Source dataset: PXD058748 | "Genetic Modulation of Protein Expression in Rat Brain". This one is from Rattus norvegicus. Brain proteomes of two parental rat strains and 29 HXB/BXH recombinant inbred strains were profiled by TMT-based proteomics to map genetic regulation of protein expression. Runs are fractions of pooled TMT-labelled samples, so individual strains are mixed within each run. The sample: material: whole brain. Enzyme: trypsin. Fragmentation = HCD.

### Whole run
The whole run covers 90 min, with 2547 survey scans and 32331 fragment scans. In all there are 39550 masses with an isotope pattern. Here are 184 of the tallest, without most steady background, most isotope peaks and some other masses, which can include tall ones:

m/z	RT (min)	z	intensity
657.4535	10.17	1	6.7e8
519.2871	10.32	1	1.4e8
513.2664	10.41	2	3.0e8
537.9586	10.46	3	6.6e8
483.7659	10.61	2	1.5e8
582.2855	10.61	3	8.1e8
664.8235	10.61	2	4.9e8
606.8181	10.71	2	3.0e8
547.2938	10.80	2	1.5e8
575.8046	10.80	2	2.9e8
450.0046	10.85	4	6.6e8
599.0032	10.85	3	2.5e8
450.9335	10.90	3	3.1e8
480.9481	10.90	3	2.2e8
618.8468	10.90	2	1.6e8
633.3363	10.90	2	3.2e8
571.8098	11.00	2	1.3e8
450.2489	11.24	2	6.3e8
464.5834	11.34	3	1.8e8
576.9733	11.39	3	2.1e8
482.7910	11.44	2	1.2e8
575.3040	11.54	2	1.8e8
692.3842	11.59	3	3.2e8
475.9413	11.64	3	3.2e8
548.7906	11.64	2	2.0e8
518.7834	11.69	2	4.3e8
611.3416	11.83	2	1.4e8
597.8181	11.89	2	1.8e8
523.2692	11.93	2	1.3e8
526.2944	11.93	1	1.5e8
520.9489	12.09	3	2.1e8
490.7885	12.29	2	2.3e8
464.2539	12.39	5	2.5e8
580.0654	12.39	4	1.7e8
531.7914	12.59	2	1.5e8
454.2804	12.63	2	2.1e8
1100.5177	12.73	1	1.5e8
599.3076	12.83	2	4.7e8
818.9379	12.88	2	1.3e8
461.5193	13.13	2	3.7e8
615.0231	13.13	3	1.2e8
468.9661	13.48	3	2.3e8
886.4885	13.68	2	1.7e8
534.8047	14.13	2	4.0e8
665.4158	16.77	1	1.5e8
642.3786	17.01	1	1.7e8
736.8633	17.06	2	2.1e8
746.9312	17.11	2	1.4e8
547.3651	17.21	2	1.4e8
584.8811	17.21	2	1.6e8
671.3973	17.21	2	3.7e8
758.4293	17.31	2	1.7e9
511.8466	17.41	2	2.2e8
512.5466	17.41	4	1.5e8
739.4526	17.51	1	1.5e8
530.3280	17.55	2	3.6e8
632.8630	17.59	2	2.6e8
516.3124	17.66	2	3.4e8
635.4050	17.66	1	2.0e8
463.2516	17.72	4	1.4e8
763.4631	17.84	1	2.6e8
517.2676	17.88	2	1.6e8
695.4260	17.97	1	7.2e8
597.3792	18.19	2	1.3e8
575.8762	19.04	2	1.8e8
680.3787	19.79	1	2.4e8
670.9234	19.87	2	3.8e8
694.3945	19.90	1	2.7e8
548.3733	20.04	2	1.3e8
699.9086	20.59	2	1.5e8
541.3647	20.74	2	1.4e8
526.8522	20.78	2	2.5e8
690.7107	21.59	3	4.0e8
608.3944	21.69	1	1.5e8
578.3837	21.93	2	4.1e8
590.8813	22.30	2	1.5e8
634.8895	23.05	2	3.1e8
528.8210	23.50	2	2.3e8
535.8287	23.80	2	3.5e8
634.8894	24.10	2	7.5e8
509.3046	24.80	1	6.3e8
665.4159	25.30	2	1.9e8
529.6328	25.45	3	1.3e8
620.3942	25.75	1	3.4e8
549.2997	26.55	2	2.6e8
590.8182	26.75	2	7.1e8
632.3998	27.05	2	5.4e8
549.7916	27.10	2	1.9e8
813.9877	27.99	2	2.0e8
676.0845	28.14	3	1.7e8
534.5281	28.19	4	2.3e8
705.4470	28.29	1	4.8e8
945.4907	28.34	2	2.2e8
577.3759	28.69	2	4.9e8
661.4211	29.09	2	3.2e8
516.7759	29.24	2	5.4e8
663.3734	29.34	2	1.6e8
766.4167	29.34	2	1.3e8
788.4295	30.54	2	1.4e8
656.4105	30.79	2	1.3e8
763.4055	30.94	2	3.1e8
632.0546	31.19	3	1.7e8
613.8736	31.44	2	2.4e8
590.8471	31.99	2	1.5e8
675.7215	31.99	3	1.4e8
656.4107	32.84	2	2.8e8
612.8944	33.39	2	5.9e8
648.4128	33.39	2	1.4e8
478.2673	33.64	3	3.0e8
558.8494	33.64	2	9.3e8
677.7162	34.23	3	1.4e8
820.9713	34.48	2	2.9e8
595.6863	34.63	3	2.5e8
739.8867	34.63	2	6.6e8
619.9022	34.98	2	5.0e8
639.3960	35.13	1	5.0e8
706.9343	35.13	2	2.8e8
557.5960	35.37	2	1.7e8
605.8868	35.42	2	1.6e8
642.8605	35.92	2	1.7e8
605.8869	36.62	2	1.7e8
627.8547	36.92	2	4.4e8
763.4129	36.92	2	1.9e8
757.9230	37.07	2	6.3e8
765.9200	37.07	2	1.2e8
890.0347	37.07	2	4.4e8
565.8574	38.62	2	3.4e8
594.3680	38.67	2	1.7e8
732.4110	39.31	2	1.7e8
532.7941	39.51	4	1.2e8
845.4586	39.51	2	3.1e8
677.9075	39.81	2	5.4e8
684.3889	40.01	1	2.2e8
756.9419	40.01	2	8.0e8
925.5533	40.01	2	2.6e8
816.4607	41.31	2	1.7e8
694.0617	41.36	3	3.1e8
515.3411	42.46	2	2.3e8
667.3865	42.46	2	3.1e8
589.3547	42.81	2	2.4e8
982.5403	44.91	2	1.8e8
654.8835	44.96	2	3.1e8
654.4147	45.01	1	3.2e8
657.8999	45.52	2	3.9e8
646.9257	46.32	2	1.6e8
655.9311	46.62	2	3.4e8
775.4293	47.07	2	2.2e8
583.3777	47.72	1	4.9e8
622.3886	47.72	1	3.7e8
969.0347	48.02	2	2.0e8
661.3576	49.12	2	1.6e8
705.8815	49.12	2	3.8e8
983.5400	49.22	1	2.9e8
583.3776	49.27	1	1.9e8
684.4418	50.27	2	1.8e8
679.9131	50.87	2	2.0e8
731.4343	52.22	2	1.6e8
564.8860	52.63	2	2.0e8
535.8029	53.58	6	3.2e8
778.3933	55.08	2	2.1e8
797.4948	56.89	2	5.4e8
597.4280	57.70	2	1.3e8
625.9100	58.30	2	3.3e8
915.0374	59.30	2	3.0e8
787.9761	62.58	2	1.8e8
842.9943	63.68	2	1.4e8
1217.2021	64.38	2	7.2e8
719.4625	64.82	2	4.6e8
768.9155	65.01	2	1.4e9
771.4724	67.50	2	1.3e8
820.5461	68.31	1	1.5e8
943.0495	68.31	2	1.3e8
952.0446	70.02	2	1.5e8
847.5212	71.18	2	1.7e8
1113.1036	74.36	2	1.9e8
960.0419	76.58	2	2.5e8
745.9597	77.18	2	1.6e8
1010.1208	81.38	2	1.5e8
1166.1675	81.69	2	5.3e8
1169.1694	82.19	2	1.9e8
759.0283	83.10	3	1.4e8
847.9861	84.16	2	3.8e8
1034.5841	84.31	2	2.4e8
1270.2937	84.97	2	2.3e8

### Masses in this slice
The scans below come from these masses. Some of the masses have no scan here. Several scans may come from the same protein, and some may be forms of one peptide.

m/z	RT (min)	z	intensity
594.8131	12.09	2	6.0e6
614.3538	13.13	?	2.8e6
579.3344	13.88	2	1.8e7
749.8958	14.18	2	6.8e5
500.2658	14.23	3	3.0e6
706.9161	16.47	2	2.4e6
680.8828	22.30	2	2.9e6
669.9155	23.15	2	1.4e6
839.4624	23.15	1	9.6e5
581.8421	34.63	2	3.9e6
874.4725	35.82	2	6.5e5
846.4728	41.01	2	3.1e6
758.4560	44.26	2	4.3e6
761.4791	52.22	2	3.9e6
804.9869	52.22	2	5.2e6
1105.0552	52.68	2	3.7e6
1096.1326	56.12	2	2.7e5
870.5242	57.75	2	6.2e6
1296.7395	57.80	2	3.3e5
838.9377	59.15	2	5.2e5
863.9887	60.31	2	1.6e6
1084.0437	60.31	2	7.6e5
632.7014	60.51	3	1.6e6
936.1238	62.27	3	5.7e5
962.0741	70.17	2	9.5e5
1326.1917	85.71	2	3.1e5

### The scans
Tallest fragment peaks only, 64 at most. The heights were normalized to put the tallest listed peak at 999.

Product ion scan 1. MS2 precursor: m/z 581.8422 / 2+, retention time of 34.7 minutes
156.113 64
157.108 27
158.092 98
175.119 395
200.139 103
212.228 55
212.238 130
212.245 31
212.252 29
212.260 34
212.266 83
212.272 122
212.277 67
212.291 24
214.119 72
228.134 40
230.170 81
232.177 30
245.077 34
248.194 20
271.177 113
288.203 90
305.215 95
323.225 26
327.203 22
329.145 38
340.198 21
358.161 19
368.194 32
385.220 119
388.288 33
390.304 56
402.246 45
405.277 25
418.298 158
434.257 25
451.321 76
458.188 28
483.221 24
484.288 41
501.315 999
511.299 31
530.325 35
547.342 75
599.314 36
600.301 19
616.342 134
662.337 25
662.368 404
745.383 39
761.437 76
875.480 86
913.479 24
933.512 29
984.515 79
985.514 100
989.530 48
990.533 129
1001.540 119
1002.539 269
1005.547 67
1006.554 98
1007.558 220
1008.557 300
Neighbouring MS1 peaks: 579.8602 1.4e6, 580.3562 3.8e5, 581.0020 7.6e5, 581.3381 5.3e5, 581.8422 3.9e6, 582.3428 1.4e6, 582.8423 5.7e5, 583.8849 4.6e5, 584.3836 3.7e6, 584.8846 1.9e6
What each peak is:
  175.119 y1 +R
  288.203 y2 +I
  402.246 y3 +N
  501.315 y4 +V
  616.342 y5 +D
  745.383 y6 +E
  418.298 b1 +(tmtpro)-L
  547.342 b2 +E
  662.368 b3 +D
  761.437 b4 +V
  875.480 b5 +N
  157.108 y1-H2O
  158.092 y1-NH3
  271.177 y2-NH3
  385.220 y3-NH3
  484.288 y4-NH3
  599.314 y5-NH3
  390.304 a1
  200.139 internal-NI-CO
  214.119 internal-VN
  228.134 internal-NI
  245.077 internal-ED
  327.203 internal-VNI
  329.145 internal-DVN
  458.188 internal-EDVN
  305.215 whole tag
Putative peptide: (tmtpro)-LEDVNIR, 99%
Source protein: Tumor protein D52 (Tpd52, A0A8I6A6K8)

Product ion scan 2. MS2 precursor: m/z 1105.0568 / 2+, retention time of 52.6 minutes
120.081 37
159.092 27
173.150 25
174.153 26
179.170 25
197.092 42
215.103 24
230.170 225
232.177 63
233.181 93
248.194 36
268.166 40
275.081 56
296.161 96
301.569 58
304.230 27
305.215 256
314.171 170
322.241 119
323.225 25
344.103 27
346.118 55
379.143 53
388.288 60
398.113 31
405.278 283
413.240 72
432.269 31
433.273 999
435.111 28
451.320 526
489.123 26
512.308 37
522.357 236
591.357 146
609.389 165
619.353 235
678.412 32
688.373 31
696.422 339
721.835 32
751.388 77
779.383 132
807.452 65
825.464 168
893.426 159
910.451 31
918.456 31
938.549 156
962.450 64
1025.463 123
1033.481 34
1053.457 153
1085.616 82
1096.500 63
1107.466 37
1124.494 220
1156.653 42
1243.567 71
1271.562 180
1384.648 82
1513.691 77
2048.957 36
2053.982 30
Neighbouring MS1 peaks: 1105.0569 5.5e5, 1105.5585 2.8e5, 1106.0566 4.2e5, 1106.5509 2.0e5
What each peak is:
  451.320 y1 +K(tmtpro)
  522.357 y2 +A
  609.389 y3 +S
  696.422 y4 +S
  825.464 y5 +E
  938.549 y6 +L
  1085.616 y7 +F
  1156.653 y8 +A
  433.273 b1 +(tmtpro)-Q
  619.353 b2 +W
  779.383 b3 +C(cam)
  893.426 b4 +N
  1053.457 b5 +C(cam)
  1124.494 b6 +A
  1271.562 b7 +F
  1384.648 b8 +L
  1513.691 b9 +E
  678.412 y4-H2O
  807.452 y5-H2O
  1107.466 b6-NH3
  405.278 a1
  591.357 a2
  751.388 a3
  1025.463 a5
  1096.500 a6
  1243.567 a7
  275.081 internal-C(cam)N
  346.118 internal-NC(cam)A
  379.143 internal-C(cam)AF
  435.111 internal-C(cam)NC(cam)
  120.081 imm(F)
  159.092 imm(W)
  305.215 whole tag
Putative peptide: (tmtpro)-QWC(cam)NC(cam)AFLESSAK(tmtpro), 99%
Source protein: Ras-related protein Rap-1A (Rap1a, P62836)

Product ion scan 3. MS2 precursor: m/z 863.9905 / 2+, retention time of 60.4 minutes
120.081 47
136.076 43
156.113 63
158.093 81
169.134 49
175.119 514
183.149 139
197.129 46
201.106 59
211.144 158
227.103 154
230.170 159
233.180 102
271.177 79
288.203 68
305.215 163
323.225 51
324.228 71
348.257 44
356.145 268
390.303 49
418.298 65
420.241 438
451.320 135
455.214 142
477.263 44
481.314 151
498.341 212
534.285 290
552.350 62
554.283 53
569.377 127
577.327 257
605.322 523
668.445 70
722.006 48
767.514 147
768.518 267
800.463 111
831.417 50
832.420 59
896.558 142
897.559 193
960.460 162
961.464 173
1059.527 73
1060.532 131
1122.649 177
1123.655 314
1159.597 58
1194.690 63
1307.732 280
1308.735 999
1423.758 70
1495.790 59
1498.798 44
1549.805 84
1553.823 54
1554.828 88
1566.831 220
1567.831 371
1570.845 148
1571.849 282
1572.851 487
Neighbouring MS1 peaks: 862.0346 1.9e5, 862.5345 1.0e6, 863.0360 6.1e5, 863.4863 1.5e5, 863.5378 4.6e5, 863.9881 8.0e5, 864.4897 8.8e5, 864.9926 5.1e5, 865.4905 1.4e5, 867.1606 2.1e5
What each peak is:
  175.119 y1 +R
  288.203 y2 +L
  498.341 y4 +PL
  569.377 y5 +A
  668.445 y6 +V
  767.514 y7 +V
  896.558 y8 +E
  1122.649 y10 +PE
  1307.732 y13 +GGA
  420.241 b1 +(tmtpro)-D
  477.263 b2 +G
  534.285 b3 +G
  605.322 b4 +A
  831.417 b6 +PE
  960.460 b7 +E
  1059.527 b8 +V
  158.093 y1-NH3
  271.177 y2-NH3
  481.314 y4-NH3
  552.350 y5-NH3
  577.327 a4
  324.228 internal-PLL
  356.145 internal-PEE
  455.214 internal-PEEV
  554.283 internal-PEEVV
  305.215 whole tag
  961.464 b7 13C
Putative peptide: (tmtpro)-DGGAPEEVVAPLLR, 99%
Source protein: Tubulin polyglutamylase complex subunit 1 (Tpgs1, D4A463)

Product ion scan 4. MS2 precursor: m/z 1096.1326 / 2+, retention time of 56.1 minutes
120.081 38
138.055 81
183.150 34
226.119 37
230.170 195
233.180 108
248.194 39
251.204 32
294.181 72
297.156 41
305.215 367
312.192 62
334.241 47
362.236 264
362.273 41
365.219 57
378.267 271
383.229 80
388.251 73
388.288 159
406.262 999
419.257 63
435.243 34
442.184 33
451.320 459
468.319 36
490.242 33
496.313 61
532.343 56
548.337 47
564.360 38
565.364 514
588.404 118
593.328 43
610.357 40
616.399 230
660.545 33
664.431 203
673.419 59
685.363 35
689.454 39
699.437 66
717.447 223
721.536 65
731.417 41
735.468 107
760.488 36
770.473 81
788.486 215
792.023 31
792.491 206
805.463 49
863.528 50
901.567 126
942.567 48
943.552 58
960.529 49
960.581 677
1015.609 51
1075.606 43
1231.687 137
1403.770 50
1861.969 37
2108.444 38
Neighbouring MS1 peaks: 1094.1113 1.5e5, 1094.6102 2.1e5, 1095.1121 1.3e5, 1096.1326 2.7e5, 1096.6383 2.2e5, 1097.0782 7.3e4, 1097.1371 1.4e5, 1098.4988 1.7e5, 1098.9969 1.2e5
What each peak is:
  451.320 y1 +K(tmtpro)
  565.364 y2 +N
  664.431 y3 +V
  735.468 y4 +A
  792.491 y5 +G
  863.528 y6 +A
  960.581 y7 +P
  1075.606 y8 +D
  1403.770 y11 +LNT
  406.262 b1 +(tmtpro)-T
  616.399 b3 +PL
  717.447 b4 +T
  788.486 b5 +A
  901.567 b6 +L
  1015.609 b7 +N
  1231.687 b9 +TD
  548.337 y2-NH3
  943.552 y7-NH3
  699.437 b4-H2O
  770.473 b5-H2O
  378.267 a1
  588.404 a3
  689.454 a4
  760.488 a5
  226.119 internal-PAG
  294.181 internal-PLT-H2O
  297.156 internal-PAGA
  312.192 internal-PLT
  383.229 internal-PLTA
  496.313 internal-PLTAL
  610.357 internal-PLTALN
  305.215 whole tag
Putative peptide: (tmtpro)-TPLTALNTDPAGAVNK(tmtpro), 99%
Source protein: DNA-binding protein inhibitor ID-4 (rCG_44146, A6J6Z3)

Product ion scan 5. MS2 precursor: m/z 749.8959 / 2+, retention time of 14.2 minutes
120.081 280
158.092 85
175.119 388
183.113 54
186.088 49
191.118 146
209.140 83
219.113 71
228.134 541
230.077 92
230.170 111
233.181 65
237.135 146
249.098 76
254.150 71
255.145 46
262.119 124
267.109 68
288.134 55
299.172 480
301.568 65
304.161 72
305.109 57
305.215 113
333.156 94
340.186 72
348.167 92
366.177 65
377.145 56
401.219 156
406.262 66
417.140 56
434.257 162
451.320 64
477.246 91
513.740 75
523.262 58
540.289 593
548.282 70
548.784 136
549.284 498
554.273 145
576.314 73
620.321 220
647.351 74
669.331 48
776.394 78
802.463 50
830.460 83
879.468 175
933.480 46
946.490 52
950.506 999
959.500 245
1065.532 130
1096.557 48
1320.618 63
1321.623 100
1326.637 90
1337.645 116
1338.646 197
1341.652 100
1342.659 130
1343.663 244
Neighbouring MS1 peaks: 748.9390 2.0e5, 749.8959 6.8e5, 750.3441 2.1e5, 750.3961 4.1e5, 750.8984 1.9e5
What each peak is:
  175.119 y1 +R
  304.161 y2 +E
  540.289 y4 +HV
  669.331 y5 +E
  879.468 y7 +PL
  950.506 y8 +A
  1065.532 y9 +D
  434.257 b1 +(tmtpro)-E
  549.284 b2 +D
  620.321 b3 +A
  830.460 b5 +PL
  959.500 b6 +E
  1096.557 b7 +H
  548.784 b7++
  158.092 y1-NH3
  523.262 y4-NH3
  933.480 y8-NH3
  406.262 a1
  802.463 a5
  209.140 internal-HV-CO
  237.135 internal-HV
  249.098 internal-EH-H2O
  267.109 internal-EH
  340.186 internal-PLE
  348.167 internal-EHV-H2O
  366.177 internal-EHV
  477.246 internal-PLEH
  576.314 internal-PLEHV
  305.215 whole tag
Putative peptide: (tmtpro)-EDAPLEHVER, 99%
Source protein: Calsenilin (Kcnip3, Q9JM47)

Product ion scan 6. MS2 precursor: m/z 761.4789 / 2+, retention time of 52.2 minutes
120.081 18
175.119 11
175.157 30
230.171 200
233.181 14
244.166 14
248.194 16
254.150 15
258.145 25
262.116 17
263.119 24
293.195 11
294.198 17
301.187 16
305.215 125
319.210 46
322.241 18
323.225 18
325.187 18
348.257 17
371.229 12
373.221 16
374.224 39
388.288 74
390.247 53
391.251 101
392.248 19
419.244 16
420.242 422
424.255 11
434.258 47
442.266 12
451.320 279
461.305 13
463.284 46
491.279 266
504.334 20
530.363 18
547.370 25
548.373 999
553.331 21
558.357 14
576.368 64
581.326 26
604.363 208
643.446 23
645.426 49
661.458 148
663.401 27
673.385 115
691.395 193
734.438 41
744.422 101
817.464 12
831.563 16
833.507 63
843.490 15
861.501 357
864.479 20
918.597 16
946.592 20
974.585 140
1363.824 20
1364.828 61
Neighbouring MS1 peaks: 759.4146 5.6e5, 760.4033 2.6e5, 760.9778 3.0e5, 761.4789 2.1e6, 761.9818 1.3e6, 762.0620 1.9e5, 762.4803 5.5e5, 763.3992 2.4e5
What each peak is:
  451.320 y1 +K(tmtpro)
  548.373 y2 +P
  661.458 y3 +L
  831.563 y5 +AV
  918.597 y6 +S
  420.242 b1 +(tmtpro)-D
  491.279 b2 +A
  604.363 b3 +L
  691.395 b4 +S
  861.501 b6 +AV
  974.585 b7 +L
  530.363 y2-H2O
  643.446 y3-H2O
  673.385 b4-H2O
  744.422 b5-H2O
  843.490 b6-H2O
  392.248 a1
  463.284 a2
  576.368 a3
  663.401 a4
  833.507 a6
  946.592 a7
  258.145 internal-SAV
  371.229 internal-LSAV
  305.215 whole tag
Putative peptide: (tmtpro)-DALSAVLPK(tmtpro), 99%
Source protein: cGMP-dependent 3',5'-cyclic phosphodiesterase (Pde2a, Q01062)

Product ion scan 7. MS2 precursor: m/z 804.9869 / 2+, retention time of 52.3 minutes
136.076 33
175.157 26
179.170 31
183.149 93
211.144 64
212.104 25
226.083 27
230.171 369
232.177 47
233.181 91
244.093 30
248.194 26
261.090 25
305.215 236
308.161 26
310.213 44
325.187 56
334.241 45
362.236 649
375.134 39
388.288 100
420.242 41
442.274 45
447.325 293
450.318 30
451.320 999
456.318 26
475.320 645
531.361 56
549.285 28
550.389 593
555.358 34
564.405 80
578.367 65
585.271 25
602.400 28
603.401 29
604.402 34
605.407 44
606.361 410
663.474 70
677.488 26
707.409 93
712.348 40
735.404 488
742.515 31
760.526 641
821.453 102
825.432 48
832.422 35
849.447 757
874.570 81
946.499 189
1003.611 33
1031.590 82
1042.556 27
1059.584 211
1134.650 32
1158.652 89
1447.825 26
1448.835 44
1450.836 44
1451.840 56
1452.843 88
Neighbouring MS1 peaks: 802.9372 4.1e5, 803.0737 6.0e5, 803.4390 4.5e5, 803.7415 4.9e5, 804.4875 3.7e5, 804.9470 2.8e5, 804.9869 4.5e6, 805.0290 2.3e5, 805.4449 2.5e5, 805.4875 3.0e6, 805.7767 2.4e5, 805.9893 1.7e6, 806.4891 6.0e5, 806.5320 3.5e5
What each peak is:
  451.320 y1 +K(tmtpro)
  550.389 y2 +V
  663.474 y3 +I
  760.526 y4 +P
  874.570 y5 +N
  1003.611 y6 +E
  1134.650 y7 +M
  362.236 b1 +(tmtpro)-G
  475.320 b2 +I
  606.361 b3 +M
  735.404 b4 +E
  849.447 b5 +N
  946.499 b6 +P
  1059.584 b7 +I
  1158.652 b8 +V
  742.515 y4-H2O
  832.422 b5-NH3
  1042.556 b7-NH3
  334.241 a1
  447.325 a2
  578.367 a3
  707.409 a4
  821.453 a5
  1031.590 a7
  183.149 internal-PI-CO
  211.144 internal-PI
  212.104 internal-NP
  226.083 internal-EN-H2O
  244.093 internal-EN
  261.090 internal-ME
  310.213 internal-PIV
  325.187 internal-NPI
  375.134 internal-MEN
  305.215 whole tag
Putative peptide: (tmtpro)-GIMENPIVK(tmtpro), 99%
Source protein: Protein associated with LIN7 2, MAGUK p55 family member (Pals2, B5DFE0)

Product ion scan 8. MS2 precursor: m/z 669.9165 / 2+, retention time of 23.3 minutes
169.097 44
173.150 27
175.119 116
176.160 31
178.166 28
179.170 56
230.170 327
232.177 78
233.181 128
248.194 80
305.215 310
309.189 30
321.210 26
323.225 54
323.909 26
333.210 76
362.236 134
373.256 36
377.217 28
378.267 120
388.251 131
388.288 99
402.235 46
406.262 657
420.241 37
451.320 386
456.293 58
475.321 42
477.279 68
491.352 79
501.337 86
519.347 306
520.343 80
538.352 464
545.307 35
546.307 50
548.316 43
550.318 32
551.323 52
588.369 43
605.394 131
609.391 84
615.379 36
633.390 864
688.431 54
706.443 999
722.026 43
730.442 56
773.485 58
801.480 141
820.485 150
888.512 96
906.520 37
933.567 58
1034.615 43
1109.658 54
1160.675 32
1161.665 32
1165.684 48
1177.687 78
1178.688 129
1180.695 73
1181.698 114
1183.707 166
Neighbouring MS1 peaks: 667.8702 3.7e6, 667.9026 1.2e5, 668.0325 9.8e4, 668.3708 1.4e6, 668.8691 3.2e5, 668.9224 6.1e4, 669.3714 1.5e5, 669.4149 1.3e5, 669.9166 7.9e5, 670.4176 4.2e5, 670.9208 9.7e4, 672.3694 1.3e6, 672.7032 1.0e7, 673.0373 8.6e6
What each peak is:
  451.320 y1 +K(tmtpro)
  538.352 y2 +S
  609.391 y3 +A
  706.443 y4 +P
  820.485 y5 +N
  933.567 y6 +L
  406.262 b1 +(tmtpro)-T
  519.347 b2 +L
  633.390 b3 +N
  730.442 b4 +P
  801.480 b5 +A
  888.512 b6 +S
  520.343 y2-H2O
  688.431 y4-H2O
  402.235 y5-NH3++
  501.337 b2-H2O
  615.379 b3-H2O
  378.267 a1
  491.352 a2
  605.394 a3
  773.485 a5
  169.097 internal-PA
  305.215 whole tag
Putative peptide: (tmtpro)-TLNPASK(tmtpro), 99%
Source protein: Muscarinic acetylcholine receptor M4 (Chrm4, P08485)

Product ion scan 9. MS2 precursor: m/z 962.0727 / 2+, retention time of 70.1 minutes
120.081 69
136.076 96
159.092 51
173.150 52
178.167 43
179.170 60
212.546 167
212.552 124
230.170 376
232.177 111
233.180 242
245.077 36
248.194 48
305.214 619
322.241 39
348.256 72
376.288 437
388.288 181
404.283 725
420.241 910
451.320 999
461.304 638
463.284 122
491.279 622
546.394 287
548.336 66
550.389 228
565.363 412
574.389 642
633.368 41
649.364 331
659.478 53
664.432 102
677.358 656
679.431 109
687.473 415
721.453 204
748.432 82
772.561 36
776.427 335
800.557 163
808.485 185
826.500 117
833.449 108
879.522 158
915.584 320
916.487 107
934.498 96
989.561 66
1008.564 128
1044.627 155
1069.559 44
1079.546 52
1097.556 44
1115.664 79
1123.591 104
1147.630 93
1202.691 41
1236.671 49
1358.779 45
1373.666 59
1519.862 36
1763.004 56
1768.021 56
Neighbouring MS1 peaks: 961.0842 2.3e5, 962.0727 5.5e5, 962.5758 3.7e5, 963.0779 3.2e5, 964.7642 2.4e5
What each peak is:
  451.320 y1 +K(tmtpro)
  565.363 y2 +N
  664.432 y3 +V
  721.453 y4 +G
  808.485 y5 +S
  879.522 y6 +A
  1008.564 y7 +E
  1123.591 y8 +D
  1236.671 y9 +L
  1519.862 y12 +GIL
  404.283 b1 +(tmtpro)-V
  461.304 b2 +G
  574.389 b3 +I
  687.473 b4 +L
  800.557 b5 +L
  915.584 b6 +D
  1044.627 b7 +E
  1115.664 b8 +A
  1202.691 b9 +S
  1358.779 b11 +GV
  548.336 y2-NH3
  376.288 a1
  546.394 a3
  659.478 a4
  772.561 a5
  245.077 internal-DE
  305.214 whole tag
Putative peptide: (tmtpro)-VGILLDEASGVNK(tmtpro), 99%
Source protein: Exosome complex component 10 (Exosc10, D4A1X2)

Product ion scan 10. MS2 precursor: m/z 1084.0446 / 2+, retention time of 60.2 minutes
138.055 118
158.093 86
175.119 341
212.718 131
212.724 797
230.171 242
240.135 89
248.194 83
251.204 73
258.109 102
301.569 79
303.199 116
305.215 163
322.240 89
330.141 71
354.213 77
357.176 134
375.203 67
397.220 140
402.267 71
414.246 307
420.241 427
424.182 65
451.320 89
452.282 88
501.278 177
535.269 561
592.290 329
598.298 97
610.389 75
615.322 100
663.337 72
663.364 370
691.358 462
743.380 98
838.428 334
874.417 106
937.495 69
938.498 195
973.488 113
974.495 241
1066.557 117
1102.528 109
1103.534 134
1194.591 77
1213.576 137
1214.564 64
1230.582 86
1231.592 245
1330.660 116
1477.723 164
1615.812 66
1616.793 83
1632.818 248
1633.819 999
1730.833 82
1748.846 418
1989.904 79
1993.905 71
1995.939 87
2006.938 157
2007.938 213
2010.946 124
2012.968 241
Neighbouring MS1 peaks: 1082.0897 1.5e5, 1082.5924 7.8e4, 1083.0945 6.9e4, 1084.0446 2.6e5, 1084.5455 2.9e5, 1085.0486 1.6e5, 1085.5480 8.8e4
What each peak is:
  175.119 y1 +R
  414.246 y4 +PAA
  501.278 y5 +S
  615.322 y6 +N
  743.380 y7 +Q
  874.417 y8 +M
  973.488 y9 +V
  1102.528 y10 +E
  1230.582 y11 +Q
  1632.818 y15
  420.241 b1 +(tmtpro)-D
  535.269 b2 +D
  592.290 b3 +G
  691.358 b4 +V
  838.428 b5 +F
  937.495 b6 +V
  1194.591 b8 +QE
  158.093 y1-NH3
  397.220 y4-NH3
  598.298 y6-NH3
  663.364 a4
  240.135 internal-PAA
  330.141 internal-QNS
  357.176 internal-VQE
  375.203 internal-FVQ
  305.215 whole tag
  1103.534 y10 13C
Putative peptide: (tmtpro)-DDGVFVQEVMQNSPAAR, 99%
Source protein: AHNAK nucleoprotein (Ahnak, A0ABK0LFP9)

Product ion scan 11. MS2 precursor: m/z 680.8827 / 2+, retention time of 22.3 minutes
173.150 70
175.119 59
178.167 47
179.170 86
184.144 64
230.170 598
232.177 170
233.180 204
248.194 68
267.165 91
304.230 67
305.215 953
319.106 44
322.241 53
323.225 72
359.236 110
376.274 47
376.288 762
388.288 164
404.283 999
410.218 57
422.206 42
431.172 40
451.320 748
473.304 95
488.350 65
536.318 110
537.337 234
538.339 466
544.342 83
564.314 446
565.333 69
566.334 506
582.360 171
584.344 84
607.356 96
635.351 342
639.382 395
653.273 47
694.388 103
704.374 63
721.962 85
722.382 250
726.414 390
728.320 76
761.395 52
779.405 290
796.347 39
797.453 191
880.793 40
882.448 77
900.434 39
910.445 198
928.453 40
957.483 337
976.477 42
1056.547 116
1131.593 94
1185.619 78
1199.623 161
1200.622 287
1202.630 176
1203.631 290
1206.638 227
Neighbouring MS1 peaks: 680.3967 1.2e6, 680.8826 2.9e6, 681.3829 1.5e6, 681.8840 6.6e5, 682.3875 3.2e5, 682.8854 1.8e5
What each peak is:
  451.320 y1 +K(tmtpro)
  582.360 y2 +M
  639.382 y3 +G
  726.414 y4 +S
  797.453 y5 +A
  957.483 y6 +C(cam)
  404.283 b1 +(tmtpro)-V
  564.314 b2 +C(cam)
  635.351 b3 +A
  722.382 b4 +S
  779.405 b5 +G
  910.445 b6 +M
  565.333 y2-NH3
  704.374 b4-H2O
  761.395 b5-H2O
  376.288 a1
  536.318 a2
  607.356 a3
  694.388 a4
  882.448 a6
  319.106 internal-C(cam)AS
  305.215 whole tag
Putative peptide: (tmtpro)-VC(cam)ASGMK(tmtpro), 99%
Source protein: Acetyl-CoA acetyltransferase, mitochondrial (Acat1, P17764)

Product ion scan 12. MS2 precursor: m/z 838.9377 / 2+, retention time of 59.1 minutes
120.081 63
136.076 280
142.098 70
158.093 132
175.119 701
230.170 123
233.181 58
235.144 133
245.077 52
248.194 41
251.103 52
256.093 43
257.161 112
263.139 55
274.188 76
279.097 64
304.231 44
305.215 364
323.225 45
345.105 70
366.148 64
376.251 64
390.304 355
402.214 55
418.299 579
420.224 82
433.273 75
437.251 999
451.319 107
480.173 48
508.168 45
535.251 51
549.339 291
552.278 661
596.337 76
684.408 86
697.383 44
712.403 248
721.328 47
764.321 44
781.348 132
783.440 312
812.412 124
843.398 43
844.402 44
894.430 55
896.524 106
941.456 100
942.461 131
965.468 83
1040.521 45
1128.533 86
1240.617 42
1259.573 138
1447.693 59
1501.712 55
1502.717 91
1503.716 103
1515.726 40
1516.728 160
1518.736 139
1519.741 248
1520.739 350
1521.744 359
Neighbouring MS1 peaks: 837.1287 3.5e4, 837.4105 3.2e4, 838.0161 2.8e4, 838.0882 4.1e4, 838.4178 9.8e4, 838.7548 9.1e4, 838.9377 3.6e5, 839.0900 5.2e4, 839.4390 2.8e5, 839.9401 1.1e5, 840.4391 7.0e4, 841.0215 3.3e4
What each peak is:
  175.119 y1 +R
  274.188 y2 +V
  437.251 y3 +Y
  552.278 y4 +D
  781.348 y7 +GGD
  894.430 y8 +I
  965.468 y9 +A
  1128.533 y10 +Y
  1259.573 y11 +M
  418.299 b1 +(tmtpro)-L
  549.339 b2 +M
  712.403 b3 +Y
  783.440 b4 +A
  896.524 b5 +I
  1240.617 b9
  158.093 y1-NH3
  257.161 y2-NH3
  420.224 y3-NH3
  535.251 y4-NH3
  764.321 y7-NH3
  390.304 a1
  684.408 a3
  235.144 internal-YV-CO
  251.103 internal-DY-CO
  263.139 internal-YV
  279.097 internal-DY
  345.105 internal-GGDD
  366.148 internal-MYA
  136.076 imm(Y)
  305.215 whole tag
Putative peptide: (tmtpro)-LMYAIGGDDYVR, 99%
Source protein: Prenylcysteine oxidase 1 (Pcyox1, Q99ML5)

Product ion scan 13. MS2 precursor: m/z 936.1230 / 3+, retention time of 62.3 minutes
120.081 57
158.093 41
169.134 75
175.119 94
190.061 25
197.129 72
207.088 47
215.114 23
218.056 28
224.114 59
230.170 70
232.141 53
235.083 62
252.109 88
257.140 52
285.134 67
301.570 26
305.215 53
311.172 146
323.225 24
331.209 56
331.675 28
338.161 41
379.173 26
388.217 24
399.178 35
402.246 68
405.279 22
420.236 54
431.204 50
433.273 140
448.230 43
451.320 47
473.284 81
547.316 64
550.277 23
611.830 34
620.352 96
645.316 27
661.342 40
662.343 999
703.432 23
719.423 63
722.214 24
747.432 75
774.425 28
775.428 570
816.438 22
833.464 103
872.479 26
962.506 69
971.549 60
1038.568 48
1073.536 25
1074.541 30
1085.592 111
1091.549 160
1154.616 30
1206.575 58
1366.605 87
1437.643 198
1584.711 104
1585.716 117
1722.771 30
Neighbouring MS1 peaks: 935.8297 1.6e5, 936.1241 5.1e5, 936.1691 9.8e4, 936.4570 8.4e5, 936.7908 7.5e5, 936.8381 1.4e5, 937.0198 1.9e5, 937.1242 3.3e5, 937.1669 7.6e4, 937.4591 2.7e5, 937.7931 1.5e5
What each peak is:
  175.119 y1 +R
  232.141 y2 +G
  331.209 y3 +V
  402.246 y4 +A
  473.284 y5 +A
  620.352 y6 +F
  719.423 y7 +V
  833.464 y8 +N
  962.506 y9 +E
  1091.549 y10 +E
  1206.575 y11 +D
  1366.605 y12 +C(cam)
  1437.643 y13 +A
  1584.711 y14 +F
  433.273 b1 +(tmtpro)-Q
  547.316 b2 +N
  662.343 b3 +D
  775.428 b4 +I
  872.479 b5 +P
  971.549 b6 +V
  1085.592 b7 +N
  611.830 b8++ +H
  158.093 y1-NH3
  215.114 y2-NH3
  816.438 y8-NH3
  1073.536 y10-H2O
  645.316 b3-NH3
  405.279 a1
  747.432 a4
  169.134 internal-PV-CO
  197.129 internal-PV
  224.114 internal-NH-CO
  252.109 internal-NH
  257.140 internal-HF-CO
  285.134 internal-HF
  311.172 internal-PVN
  399.178 internal-NHF
  448.230 internal-PVNH
  120.081 imm(F)
  305.215 whole tag
  1074.541 y10-H2O 13C
  1585.716 y14 13C
Putative peptide: (tmtpro)-QNDIPVNHFAC(cam)DEENVFAAVGR, 99%
Source protein: WD repeat-containing protein 41 (Wdr41, B2RYI7)

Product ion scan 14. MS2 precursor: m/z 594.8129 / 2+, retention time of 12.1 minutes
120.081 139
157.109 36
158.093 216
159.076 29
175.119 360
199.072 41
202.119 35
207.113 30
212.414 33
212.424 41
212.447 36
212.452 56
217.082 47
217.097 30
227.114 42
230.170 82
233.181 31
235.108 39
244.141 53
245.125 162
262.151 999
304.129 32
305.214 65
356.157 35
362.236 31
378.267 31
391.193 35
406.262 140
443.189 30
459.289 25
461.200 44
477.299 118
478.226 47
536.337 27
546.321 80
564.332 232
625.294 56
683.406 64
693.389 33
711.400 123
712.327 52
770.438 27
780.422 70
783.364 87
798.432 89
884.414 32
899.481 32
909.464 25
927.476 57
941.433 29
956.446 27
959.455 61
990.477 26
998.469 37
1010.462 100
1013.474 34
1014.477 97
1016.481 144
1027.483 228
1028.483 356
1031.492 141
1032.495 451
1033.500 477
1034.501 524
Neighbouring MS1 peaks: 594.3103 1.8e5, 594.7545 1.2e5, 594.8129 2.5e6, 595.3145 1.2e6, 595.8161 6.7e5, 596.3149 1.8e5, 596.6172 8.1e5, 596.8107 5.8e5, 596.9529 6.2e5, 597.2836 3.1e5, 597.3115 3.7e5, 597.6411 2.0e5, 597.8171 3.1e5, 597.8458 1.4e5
What each peak is:
  175.119 y1 +R
  262.151 y2 +S
  391.193 y3 +E
  478.226 y4 +S
  625.294 y5 +F
  712.327 y6 +S
  783.364 y7 +A
  406.262 b1 +(tmtpro)-T
  477.299 b2 +A
  564.332 b3 +S
  711.400 b4 +F
  798.432 b5 +S
  927.476 b6 +E
  157.109 y1-H2O
  158.093 y1-NH3
  244.141 y2-H2O
  245.125 y2-NH3
  461.200 y4-NH3
  459.289 b2-H2O
  546.321 b3-H2O
  693.389 b4-H2O
  780.422 b5-H2O
  909.464 b6-H2O
  378.267 a1
  536.337 a3
  683.406 a4
  770.438 a5
  899.481 a6
  159.076 internal-AS
  199.072 internal-SE-H2O
  207.113 internal-SF-CO
  217.082 internal-SE
  217.097 internal-SF-H2O
  235.108 internal-SF
  120.081 imm(F)
  305.214 whole tag
Putative peptide: (tmtpro)-TASFSESR, 99%
Source protein: ATP-citrate synthase (Acly, P16638)

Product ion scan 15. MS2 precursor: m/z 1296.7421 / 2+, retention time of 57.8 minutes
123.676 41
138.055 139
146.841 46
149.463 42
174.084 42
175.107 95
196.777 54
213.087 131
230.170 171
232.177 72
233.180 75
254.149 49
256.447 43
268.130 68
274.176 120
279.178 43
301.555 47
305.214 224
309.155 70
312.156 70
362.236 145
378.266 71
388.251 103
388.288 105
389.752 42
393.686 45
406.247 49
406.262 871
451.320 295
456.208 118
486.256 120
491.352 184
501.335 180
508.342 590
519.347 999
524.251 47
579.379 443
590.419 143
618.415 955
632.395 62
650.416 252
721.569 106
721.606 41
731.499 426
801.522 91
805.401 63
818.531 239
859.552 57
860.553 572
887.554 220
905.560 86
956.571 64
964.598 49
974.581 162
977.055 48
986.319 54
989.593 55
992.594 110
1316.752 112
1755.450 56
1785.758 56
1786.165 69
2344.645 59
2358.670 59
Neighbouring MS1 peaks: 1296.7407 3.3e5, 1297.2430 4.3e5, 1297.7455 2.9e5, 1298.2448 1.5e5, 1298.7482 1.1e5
What each peak is:
  451.320 y1 +K(tmtpro)
  508.342 y2 +G
  579.379 y3 +A
  650.416 y4 +A
  860.553 y6 +PL
  989.593 y7 +E
  406.262 b1 +(tmtpro)-T
  519.347 b2 +L
  618.415 b3 +V
  731.499 b4 +L
  818.531 b5 +S
  905.560 b6 +S
  992.594 b7 +S
  501.335 b2-H2O
  887.554 b6-H2O
  974.581 b7-H2O
  378.266 a1
  491.352 a2
  590.419 a3
  964.598 a7
  456.208 internal-PTQE
  305.214 whole tag
Putative peptide: (tmtpro)-TLVLSSSPTSPTQEPLAAGK(tmtpro), 99%
Source protein: Rab-3A-interacting protein (Rab3ip, Q62739)

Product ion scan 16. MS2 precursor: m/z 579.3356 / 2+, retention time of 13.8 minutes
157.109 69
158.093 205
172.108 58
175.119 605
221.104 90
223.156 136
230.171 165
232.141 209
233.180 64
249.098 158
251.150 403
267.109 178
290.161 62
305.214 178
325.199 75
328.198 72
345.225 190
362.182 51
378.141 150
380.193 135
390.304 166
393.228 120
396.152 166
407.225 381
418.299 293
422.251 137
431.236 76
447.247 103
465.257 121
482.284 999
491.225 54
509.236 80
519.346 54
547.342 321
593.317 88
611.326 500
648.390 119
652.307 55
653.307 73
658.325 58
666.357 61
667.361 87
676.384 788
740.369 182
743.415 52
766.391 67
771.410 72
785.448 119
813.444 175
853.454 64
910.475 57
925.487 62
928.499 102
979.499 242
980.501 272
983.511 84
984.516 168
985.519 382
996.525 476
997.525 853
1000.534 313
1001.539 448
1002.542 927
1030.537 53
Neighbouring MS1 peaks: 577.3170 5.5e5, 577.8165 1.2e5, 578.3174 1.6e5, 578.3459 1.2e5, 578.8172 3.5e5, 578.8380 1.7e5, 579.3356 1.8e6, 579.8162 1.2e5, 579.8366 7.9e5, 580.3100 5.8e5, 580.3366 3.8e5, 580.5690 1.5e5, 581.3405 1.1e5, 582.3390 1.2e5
What each peak is:
  175.119 y1 +R
  232.141 y2 +G
  345.225 y3 +L
  482.284 y4 +H
  611.326 y5 +E
  740.369 y6 +E
  418.299 b1 +(tmtpro)-L
  547.342 b2 +E
  676.384 b3 +E
  813.444 b4 +H
  407.225 b4++
  157.109 y1-H2O
  158.093 y1-NH3
  328.198 y3-NH3
  465.257 y4-NH3
  593.317 y5-H2O
  390.304 a1
  519.346 a2
  648.390 a3
  785.448 a4
  223.156 internal-HL-CO
  249.098 internal-EH-H2O
  251.150 internal-HL
  267.109 internal-EH
  362.182 internal-EHL-H2O
  378.141 internal-EEH-H2O
  380.193 internal-EHL
  396.152 internal-EEH
  509.236 internal-EEHL
  305.214 whole tag
Putative peptide: (tmtpro)-LEEHLGR, 95%
Source protein: Coronin-1B (Coro1b, O89046)

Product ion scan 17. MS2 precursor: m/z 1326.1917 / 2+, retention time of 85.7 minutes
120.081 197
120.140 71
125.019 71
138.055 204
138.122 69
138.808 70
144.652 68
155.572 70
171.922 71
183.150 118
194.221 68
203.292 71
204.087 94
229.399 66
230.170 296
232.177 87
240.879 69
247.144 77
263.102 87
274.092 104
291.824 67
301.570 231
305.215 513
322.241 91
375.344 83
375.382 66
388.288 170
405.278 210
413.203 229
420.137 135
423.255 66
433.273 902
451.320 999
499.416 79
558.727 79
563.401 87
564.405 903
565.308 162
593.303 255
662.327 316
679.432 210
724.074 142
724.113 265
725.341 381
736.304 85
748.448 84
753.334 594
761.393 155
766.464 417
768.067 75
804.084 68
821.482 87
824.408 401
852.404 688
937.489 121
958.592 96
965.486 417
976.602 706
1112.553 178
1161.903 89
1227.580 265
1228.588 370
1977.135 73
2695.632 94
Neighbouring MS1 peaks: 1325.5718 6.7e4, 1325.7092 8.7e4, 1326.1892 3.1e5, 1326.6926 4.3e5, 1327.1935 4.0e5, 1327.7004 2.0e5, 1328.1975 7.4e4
What each peak is:
  451.320 y1 +K(tmtpro)
  564.405 y2 +L
  679.432 y3 +D
  766.464 y4 +S
  976.602 y6 +PL
  433.273 b1 +(tmtpro)-Q
  593.303 b2 +C(cam)
  753.334 b3 +C(cam)
  852.404 b4 +V
  965.486 b5 +L
  1112.553 b6 +F
  1227.580 b7 +D
  748.448 y4-H2O
  958.592 y6-H2O
  736.304 b3-NH3
  405.278 a1
  565.308 a2
  725.341 a3
  824.408 a4
  937.489 a5
  247.144 internal-FV
  263.102 internal-FD
  413.203 internal-SDPL
  420.137 internal-C(cam)C(cam)V
  120.081 imm(F)
  305.215 whole tag
  1228.588 b7 13C
Putative peptide: (tmtpro)-QC(cam)C(cam)VLFDFVSDPLSDLK(tmtpro), 99%
Source protein: Serine/threonine-protein phosphatase 2A 56 kDa regulatory subunit (Ppp2r5d, A0A8I6A6K6)

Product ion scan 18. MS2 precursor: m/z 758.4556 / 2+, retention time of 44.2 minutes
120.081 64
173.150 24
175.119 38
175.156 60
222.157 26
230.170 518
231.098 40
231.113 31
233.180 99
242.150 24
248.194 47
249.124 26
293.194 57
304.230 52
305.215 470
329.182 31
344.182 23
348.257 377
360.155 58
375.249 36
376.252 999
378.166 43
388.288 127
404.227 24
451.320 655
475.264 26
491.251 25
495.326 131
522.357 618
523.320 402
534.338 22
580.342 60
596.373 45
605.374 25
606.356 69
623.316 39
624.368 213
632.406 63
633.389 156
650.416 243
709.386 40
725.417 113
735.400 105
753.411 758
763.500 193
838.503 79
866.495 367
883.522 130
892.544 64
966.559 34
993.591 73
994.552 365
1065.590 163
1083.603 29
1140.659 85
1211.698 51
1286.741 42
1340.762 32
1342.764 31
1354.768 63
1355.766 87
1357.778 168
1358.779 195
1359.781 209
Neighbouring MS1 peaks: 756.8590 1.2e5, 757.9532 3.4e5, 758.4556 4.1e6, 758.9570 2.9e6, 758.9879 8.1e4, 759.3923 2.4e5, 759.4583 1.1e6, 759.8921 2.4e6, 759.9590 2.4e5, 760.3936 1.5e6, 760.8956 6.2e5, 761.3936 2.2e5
What each peak is:
  451.320 y1 +K(tmtpro)
  522.357 y2 +A
  650.416 y3 +Q
  763.500 y4 +L
  892.544 y5 +E
  993.591 y6 +T
  1140.659 y7 +F
  376.252 b1 +(tmtpro)-A
  523.320 b2 +F
  624.368 b3 +T
  753.411 b4 +E
  866.495 b5 +L
  994.552 b6 +Q
  1065.590 b7 +A
  632.406 y3-H2O
  633.389 y3-NH3
  606.356 b3-H2O
  735.400 b4-H2O
  348.257 a1
  495.326 a2
  596.373 a3
  725.417 a4
  838.503 a5
  966.559 a6
  231.098 internal-TE
  231.113 internal-FT-H2O
  242.150 internal-LQ
  249.124 internal-FT
  344.182 internal-TEL
  360.155 internal-FTE-H2O
  378.166 internal-FTE
  491.251 internal-FTEL
  120.081 imm(F)
  305.215 whole tag
Putative peptide: (tmtpro)-AFTELQAK(tmtpro), 99%
Source protein: Prefoldin subunit 1 (Pfdn1, A0A8I6A4I0)

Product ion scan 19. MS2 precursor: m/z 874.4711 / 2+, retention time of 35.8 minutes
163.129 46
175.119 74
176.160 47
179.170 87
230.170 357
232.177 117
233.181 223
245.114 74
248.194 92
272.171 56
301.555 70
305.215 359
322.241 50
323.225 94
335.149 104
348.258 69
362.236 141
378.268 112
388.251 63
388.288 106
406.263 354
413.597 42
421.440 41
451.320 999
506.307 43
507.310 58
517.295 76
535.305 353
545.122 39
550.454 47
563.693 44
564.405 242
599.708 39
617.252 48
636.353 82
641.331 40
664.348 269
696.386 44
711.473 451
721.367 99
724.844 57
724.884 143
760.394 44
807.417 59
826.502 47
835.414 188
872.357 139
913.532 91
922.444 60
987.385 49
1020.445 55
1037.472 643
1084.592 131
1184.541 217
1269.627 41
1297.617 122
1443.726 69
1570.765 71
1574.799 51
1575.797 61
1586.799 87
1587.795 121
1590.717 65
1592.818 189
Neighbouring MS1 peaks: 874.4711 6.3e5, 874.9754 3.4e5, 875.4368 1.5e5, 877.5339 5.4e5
What each peak is:
  451.320 y1 +K(tmtpro)
  564.405 y2 +L
  711.473 y3 +F
  826.502 y4 +D
  913.532 y5 +S
  1084.592 y7 +GN
  406.263 b1 +(tmtpro)-T
  535.305 b2 +E
  664.348 b3 +E
  721.367 b4 +G
  835.414 b5 +N
  922.444 b6 +S
  1037.472 b7 +D
  1184.541 b8 +F
  1297.617 b9 +L
  517.295 b2-H2O
  1020.445 b7-NH3
  378.268 a1
  507.310 a2
  636.353 a3
  807.417 a5
  1269.627 a9
  305.215 whole tag
Putative peptide: (tmtpro)-TEEGNSDFLK(tmtpro), 99%
Source protein: SOS Ras/Rho guanine nucleotide exchange factor 2 (Sos2, A0ABK0M1M3)

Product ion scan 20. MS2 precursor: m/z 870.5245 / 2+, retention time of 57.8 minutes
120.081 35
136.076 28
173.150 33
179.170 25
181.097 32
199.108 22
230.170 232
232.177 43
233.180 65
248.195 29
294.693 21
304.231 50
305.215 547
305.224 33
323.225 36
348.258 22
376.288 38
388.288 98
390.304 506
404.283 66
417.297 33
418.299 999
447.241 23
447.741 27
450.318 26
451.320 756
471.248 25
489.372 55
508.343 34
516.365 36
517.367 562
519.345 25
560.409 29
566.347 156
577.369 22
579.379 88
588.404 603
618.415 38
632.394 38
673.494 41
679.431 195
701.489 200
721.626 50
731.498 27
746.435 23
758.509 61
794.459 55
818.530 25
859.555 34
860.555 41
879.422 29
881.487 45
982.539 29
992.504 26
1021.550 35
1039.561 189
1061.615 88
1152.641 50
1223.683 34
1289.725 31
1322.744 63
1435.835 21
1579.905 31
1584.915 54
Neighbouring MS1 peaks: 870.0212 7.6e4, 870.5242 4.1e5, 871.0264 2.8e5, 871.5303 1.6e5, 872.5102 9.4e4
What each peak is:
  451.320 y1 +K(tmtpro)
  566.347 y2 +D
  679.431 y3 +L
  794.459 y4 +D
  881.487 y5 +S
  982.539 y6 +T
  1039.561 y7 +G
  1152.641 y8 +I
  1223.683 y9 +A
  1322.744 y10 +V
  418.299 b1 +(tmtpro)-I
  517.367 b2 +V
  588.404 b3 +A
  701.489 b4 +I
  758.509 b5 +G
  859.555 b6 +T
  1061.615 b8 +SD
  1289.725 b10 +LD
  1021.550 y7-H2O
  390.304 a1
  489.372 a2
  560.409 a3
  673.494 a4
  305.215 whole tag
Putative peptide: (tmtpro)-IVAIGTSDLDK(tmtpro), 99%
Source protein: Glutamate--cysteine ligase regulatory subunit (Gclm, P48508)

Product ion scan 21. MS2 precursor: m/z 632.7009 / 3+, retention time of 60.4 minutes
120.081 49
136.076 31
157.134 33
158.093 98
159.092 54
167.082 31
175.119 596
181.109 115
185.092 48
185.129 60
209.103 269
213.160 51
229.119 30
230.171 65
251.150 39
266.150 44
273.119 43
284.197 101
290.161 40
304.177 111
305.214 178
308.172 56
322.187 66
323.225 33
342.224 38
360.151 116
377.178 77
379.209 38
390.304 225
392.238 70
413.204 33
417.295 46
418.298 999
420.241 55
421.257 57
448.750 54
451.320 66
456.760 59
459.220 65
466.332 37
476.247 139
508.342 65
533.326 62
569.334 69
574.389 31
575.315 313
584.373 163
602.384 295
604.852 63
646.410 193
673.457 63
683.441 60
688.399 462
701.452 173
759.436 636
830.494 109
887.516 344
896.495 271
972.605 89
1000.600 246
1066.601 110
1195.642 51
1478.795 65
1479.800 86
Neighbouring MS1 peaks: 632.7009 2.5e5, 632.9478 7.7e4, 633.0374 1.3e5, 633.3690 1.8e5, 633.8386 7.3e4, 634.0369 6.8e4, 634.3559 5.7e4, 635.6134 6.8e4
What each peak is:
  175.119 y1 +R
  377.178 y3 +SD
  476.247 y4 +V
  575.315 y5 +V
  688.399 y6 +I
  759.436 y7 +A
  896.495 y8 +H
  448.750 y8++
  1066.601 y10 +GL
  1195.642 y11 +E
  1478.795 y14 +PSV
  418.298 b1 +(tmtpro)-L
  602.384 b3 +PS
  701.452 b4 +V
  830.494 b5 +E
  887.516 b6 +G
  1000.600 b7 +L
  569.334 b8++ +H
  604.852 b9++ +A
  158.093 y1-NH3
  273.119 y2-NH3
  360.151 y3-NH3
  459.220 y4-NH3
  584.373 b3-H2O
  683.441 b4-H2O
  390.304 a1
  574.389 a3
  673.457 a4
  972.605 a7
  157.134 internal-AI-CO
  167.082 internal-PS-H2O
  181.109 internal-HA-CO
  185.092 internal-PS
  185.129 internal-AI
  209.103 internal-HA
  213.160 internal-IV
  229.119 internal-VE
  251.150 internal-LH
  284.197 internal-AIV
  308.172 internal-GLH
  322.187 internal-LHA
  379.209 internal-GLHA
  413.204 internal-PSVE
  421.257 internal-HAIV
  305.214 whole tag
  1479.800 y14 13C
Putative peptide: (tmtpro)-LPSVEGLHAIVVSDR, 99%
Source protein: Ragulator complex protein LAMTOR3 (Lamtor3, Q5U204)

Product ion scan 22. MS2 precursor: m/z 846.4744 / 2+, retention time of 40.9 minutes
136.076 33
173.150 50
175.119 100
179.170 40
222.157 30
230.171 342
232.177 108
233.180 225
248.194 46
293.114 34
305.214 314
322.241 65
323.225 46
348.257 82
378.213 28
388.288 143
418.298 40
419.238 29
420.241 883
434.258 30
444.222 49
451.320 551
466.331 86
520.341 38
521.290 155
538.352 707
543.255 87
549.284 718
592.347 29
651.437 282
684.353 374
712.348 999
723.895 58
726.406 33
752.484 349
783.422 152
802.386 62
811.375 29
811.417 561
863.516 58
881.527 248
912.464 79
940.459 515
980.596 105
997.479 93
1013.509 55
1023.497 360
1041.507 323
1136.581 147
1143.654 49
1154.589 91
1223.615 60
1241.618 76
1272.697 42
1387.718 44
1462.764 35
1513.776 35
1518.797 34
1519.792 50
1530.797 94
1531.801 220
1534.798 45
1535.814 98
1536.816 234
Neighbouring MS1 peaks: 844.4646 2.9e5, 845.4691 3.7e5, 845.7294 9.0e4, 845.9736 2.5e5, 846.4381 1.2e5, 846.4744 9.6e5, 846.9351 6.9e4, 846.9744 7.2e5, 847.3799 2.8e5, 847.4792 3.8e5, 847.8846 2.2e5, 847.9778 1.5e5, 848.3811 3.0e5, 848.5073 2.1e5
What each peak is:
  451.320 y1 +K(tmtpro)
  538.352 y2 +S
  651.437 y3 +L
  752.484 y4 +T
  881.527 y5 +E
  980.596 y6 +V
  1143.654 y7 +Y
  1272.697 y8 +E
  420.241 b1 +(tmtpro)-D
  549.284 b2 +E
  712.348 b3 +Y
  811.417 b4 +V
  940.459 b5 +E
  1041.507 b6 +T
  1154.589 b7 +L
  1241.618 b8 +S
  520.341 y2-H2O
  863.516 y5-H2O
  1023.497 b6-H2O
  1136.581 b7-H2O
  1223.615 b8-H2O
  521.290 a2
  684.353 a3
  783.422 a4
  912.464 a5
  1013.509 a6
  293.114 internal-EY
  136.076 imm(Y)
  305.214 whole tag
Putative peptide: (tmtpro)-DEYVETLSK(tmtpro), 99%
Source protein: Vacuolar protein sorting-associated protein 52 homolog (Vps52, O55166)

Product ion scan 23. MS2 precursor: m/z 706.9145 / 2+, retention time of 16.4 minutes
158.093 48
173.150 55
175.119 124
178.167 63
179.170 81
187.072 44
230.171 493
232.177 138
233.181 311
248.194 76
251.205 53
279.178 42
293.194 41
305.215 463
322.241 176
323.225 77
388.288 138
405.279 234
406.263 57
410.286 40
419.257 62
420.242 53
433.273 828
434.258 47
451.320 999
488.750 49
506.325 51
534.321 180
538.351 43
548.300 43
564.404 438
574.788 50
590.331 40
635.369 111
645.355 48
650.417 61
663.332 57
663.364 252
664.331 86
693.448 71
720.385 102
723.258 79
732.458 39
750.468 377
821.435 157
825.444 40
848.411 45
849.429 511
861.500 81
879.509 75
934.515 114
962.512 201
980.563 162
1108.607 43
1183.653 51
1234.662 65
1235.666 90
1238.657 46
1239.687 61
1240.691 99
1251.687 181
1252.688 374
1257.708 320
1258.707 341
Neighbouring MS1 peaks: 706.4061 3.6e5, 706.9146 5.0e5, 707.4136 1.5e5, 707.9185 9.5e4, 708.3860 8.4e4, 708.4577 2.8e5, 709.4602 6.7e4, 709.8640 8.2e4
What each peak is:
  451.320 y1 +K(tmtpro)
  564.404 y2 +L
  693.448 y3 +E
  750.468 y4 +G
  879.509 y5 +E
  406.263 b1 +(tmtpro)-T
  534.321 b2 +Q
  663.364 b3 +E
  720.385 b4 +G
  849.429 b5 +E
  962.512 b6 +L
  732.458 y4-H2O
  861.500 y5-H2O
  645.355 b3-H2O
  506.325 a2
  635.369 a3
  821.435 a5
  934.515 a6
  305.215 whole tag
Putative peptide: (tmtpro)-TQEGELK(tmtpro), 99%
Source protein: Zinc finger MYM-type containing 4 (Zmym4, A0A8I5YBQ0)

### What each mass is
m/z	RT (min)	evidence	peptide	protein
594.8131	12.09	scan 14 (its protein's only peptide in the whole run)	(tmtpro)-TASFSESR	Acly (rests on one peptide)
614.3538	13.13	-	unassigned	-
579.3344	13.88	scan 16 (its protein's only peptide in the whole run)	(tmtpro)-LEEHLGR	Coro1b (rests on one peptide)
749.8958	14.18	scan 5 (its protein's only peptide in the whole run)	(tmtpro)-EDAPLEHVER	Kcnip3 (rests on one peptide)
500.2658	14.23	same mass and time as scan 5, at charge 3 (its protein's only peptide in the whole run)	(tmtpro)-EDAPLEHVER	Kcnip3 (rests on one peptide)
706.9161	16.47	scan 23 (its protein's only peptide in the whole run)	(tmtpro)-TQEGELK(tmtpro)	Zmym4 (rests on one peptide)
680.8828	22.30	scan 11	(tmtpro)-VC(cam)ASGMK(tmtpro)	Acat1
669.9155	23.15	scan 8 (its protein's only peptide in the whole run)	(tmtpro)-TLNPASK(tmtpro)	Chrm4 (rests on one peptide)
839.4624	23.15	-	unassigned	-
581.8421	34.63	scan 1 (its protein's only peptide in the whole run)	(tmtpro)-LEDVNIR	Tpd52 (rests on one peptide)
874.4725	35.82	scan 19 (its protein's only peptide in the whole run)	(tmtpro)-TEEGNSDFLK(tmtpro)	Sos2 (rests on one peptide)
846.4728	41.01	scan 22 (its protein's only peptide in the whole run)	(tmtpro)-DEYVETLSK(tmtpro)	Vps52 (rests on one peptide)
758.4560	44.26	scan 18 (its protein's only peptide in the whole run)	(tmtpro)-AFTELQAK(tmtpro)	Pfdn1 (rests on one peptide)
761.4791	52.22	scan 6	(tmtpro)-DALSAVLPK(tmtpro)	Pde2a
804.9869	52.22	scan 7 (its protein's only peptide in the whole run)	(tmtpro)-GIMENPIVK(tmtpro)	Pals2 (rests on one peptide)
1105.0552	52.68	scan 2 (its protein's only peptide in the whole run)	(tmtpro)-QWC(cam)NC(cam)AFLESSAK(tmtpro)	Rap1a (rests on one peptide)
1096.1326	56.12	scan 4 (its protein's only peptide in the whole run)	(tmtpro)-TPLTALNTDPAGAVNK(tmtpro)	DNA-binding protein inhibitor ID-4 (A6J6Z3) (rests on one peptide)
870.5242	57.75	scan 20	(tmtpro)-IVAIGTSDLDK(tmtpro)	Gclm
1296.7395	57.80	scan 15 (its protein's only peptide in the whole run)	(tmtpro)-TLVLSSSPTSPTQEPLAAGK(tmtpro)	Rab3ip (rests on one peptide)
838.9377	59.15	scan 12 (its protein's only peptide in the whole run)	(tmtpro)-LMYAIGGDDYVR	Pcyox1 (rests on one peptide)
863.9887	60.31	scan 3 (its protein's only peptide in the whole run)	(tmtpro)-DGGAPEEVVAPLLR	Tpgs1 (rests on one peptide)
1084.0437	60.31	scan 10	(tmtpro)-DDGVFVQEVMQNSPAAR	Ahnak
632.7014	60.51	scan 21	(tmtpro)-LPSVEGLHAIVVSDR	Lamtor3
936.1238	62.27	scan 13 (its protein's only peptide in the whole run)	(tmtpro)-QNDIPVNHFAC(cam)DEENVFAAVGR	Wdr41 (rests on one peptide)
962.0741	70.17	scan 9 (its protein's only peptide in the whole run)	(tmtpro)-VGILLDEASGVNK(tmtpro)	Exosc10 (rests on one peptide)
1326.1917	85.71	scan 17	(tmtpro)-QC(cam)C(cam)VLFDFVSDPLSDLK(tmtpro)	Ppp2r5d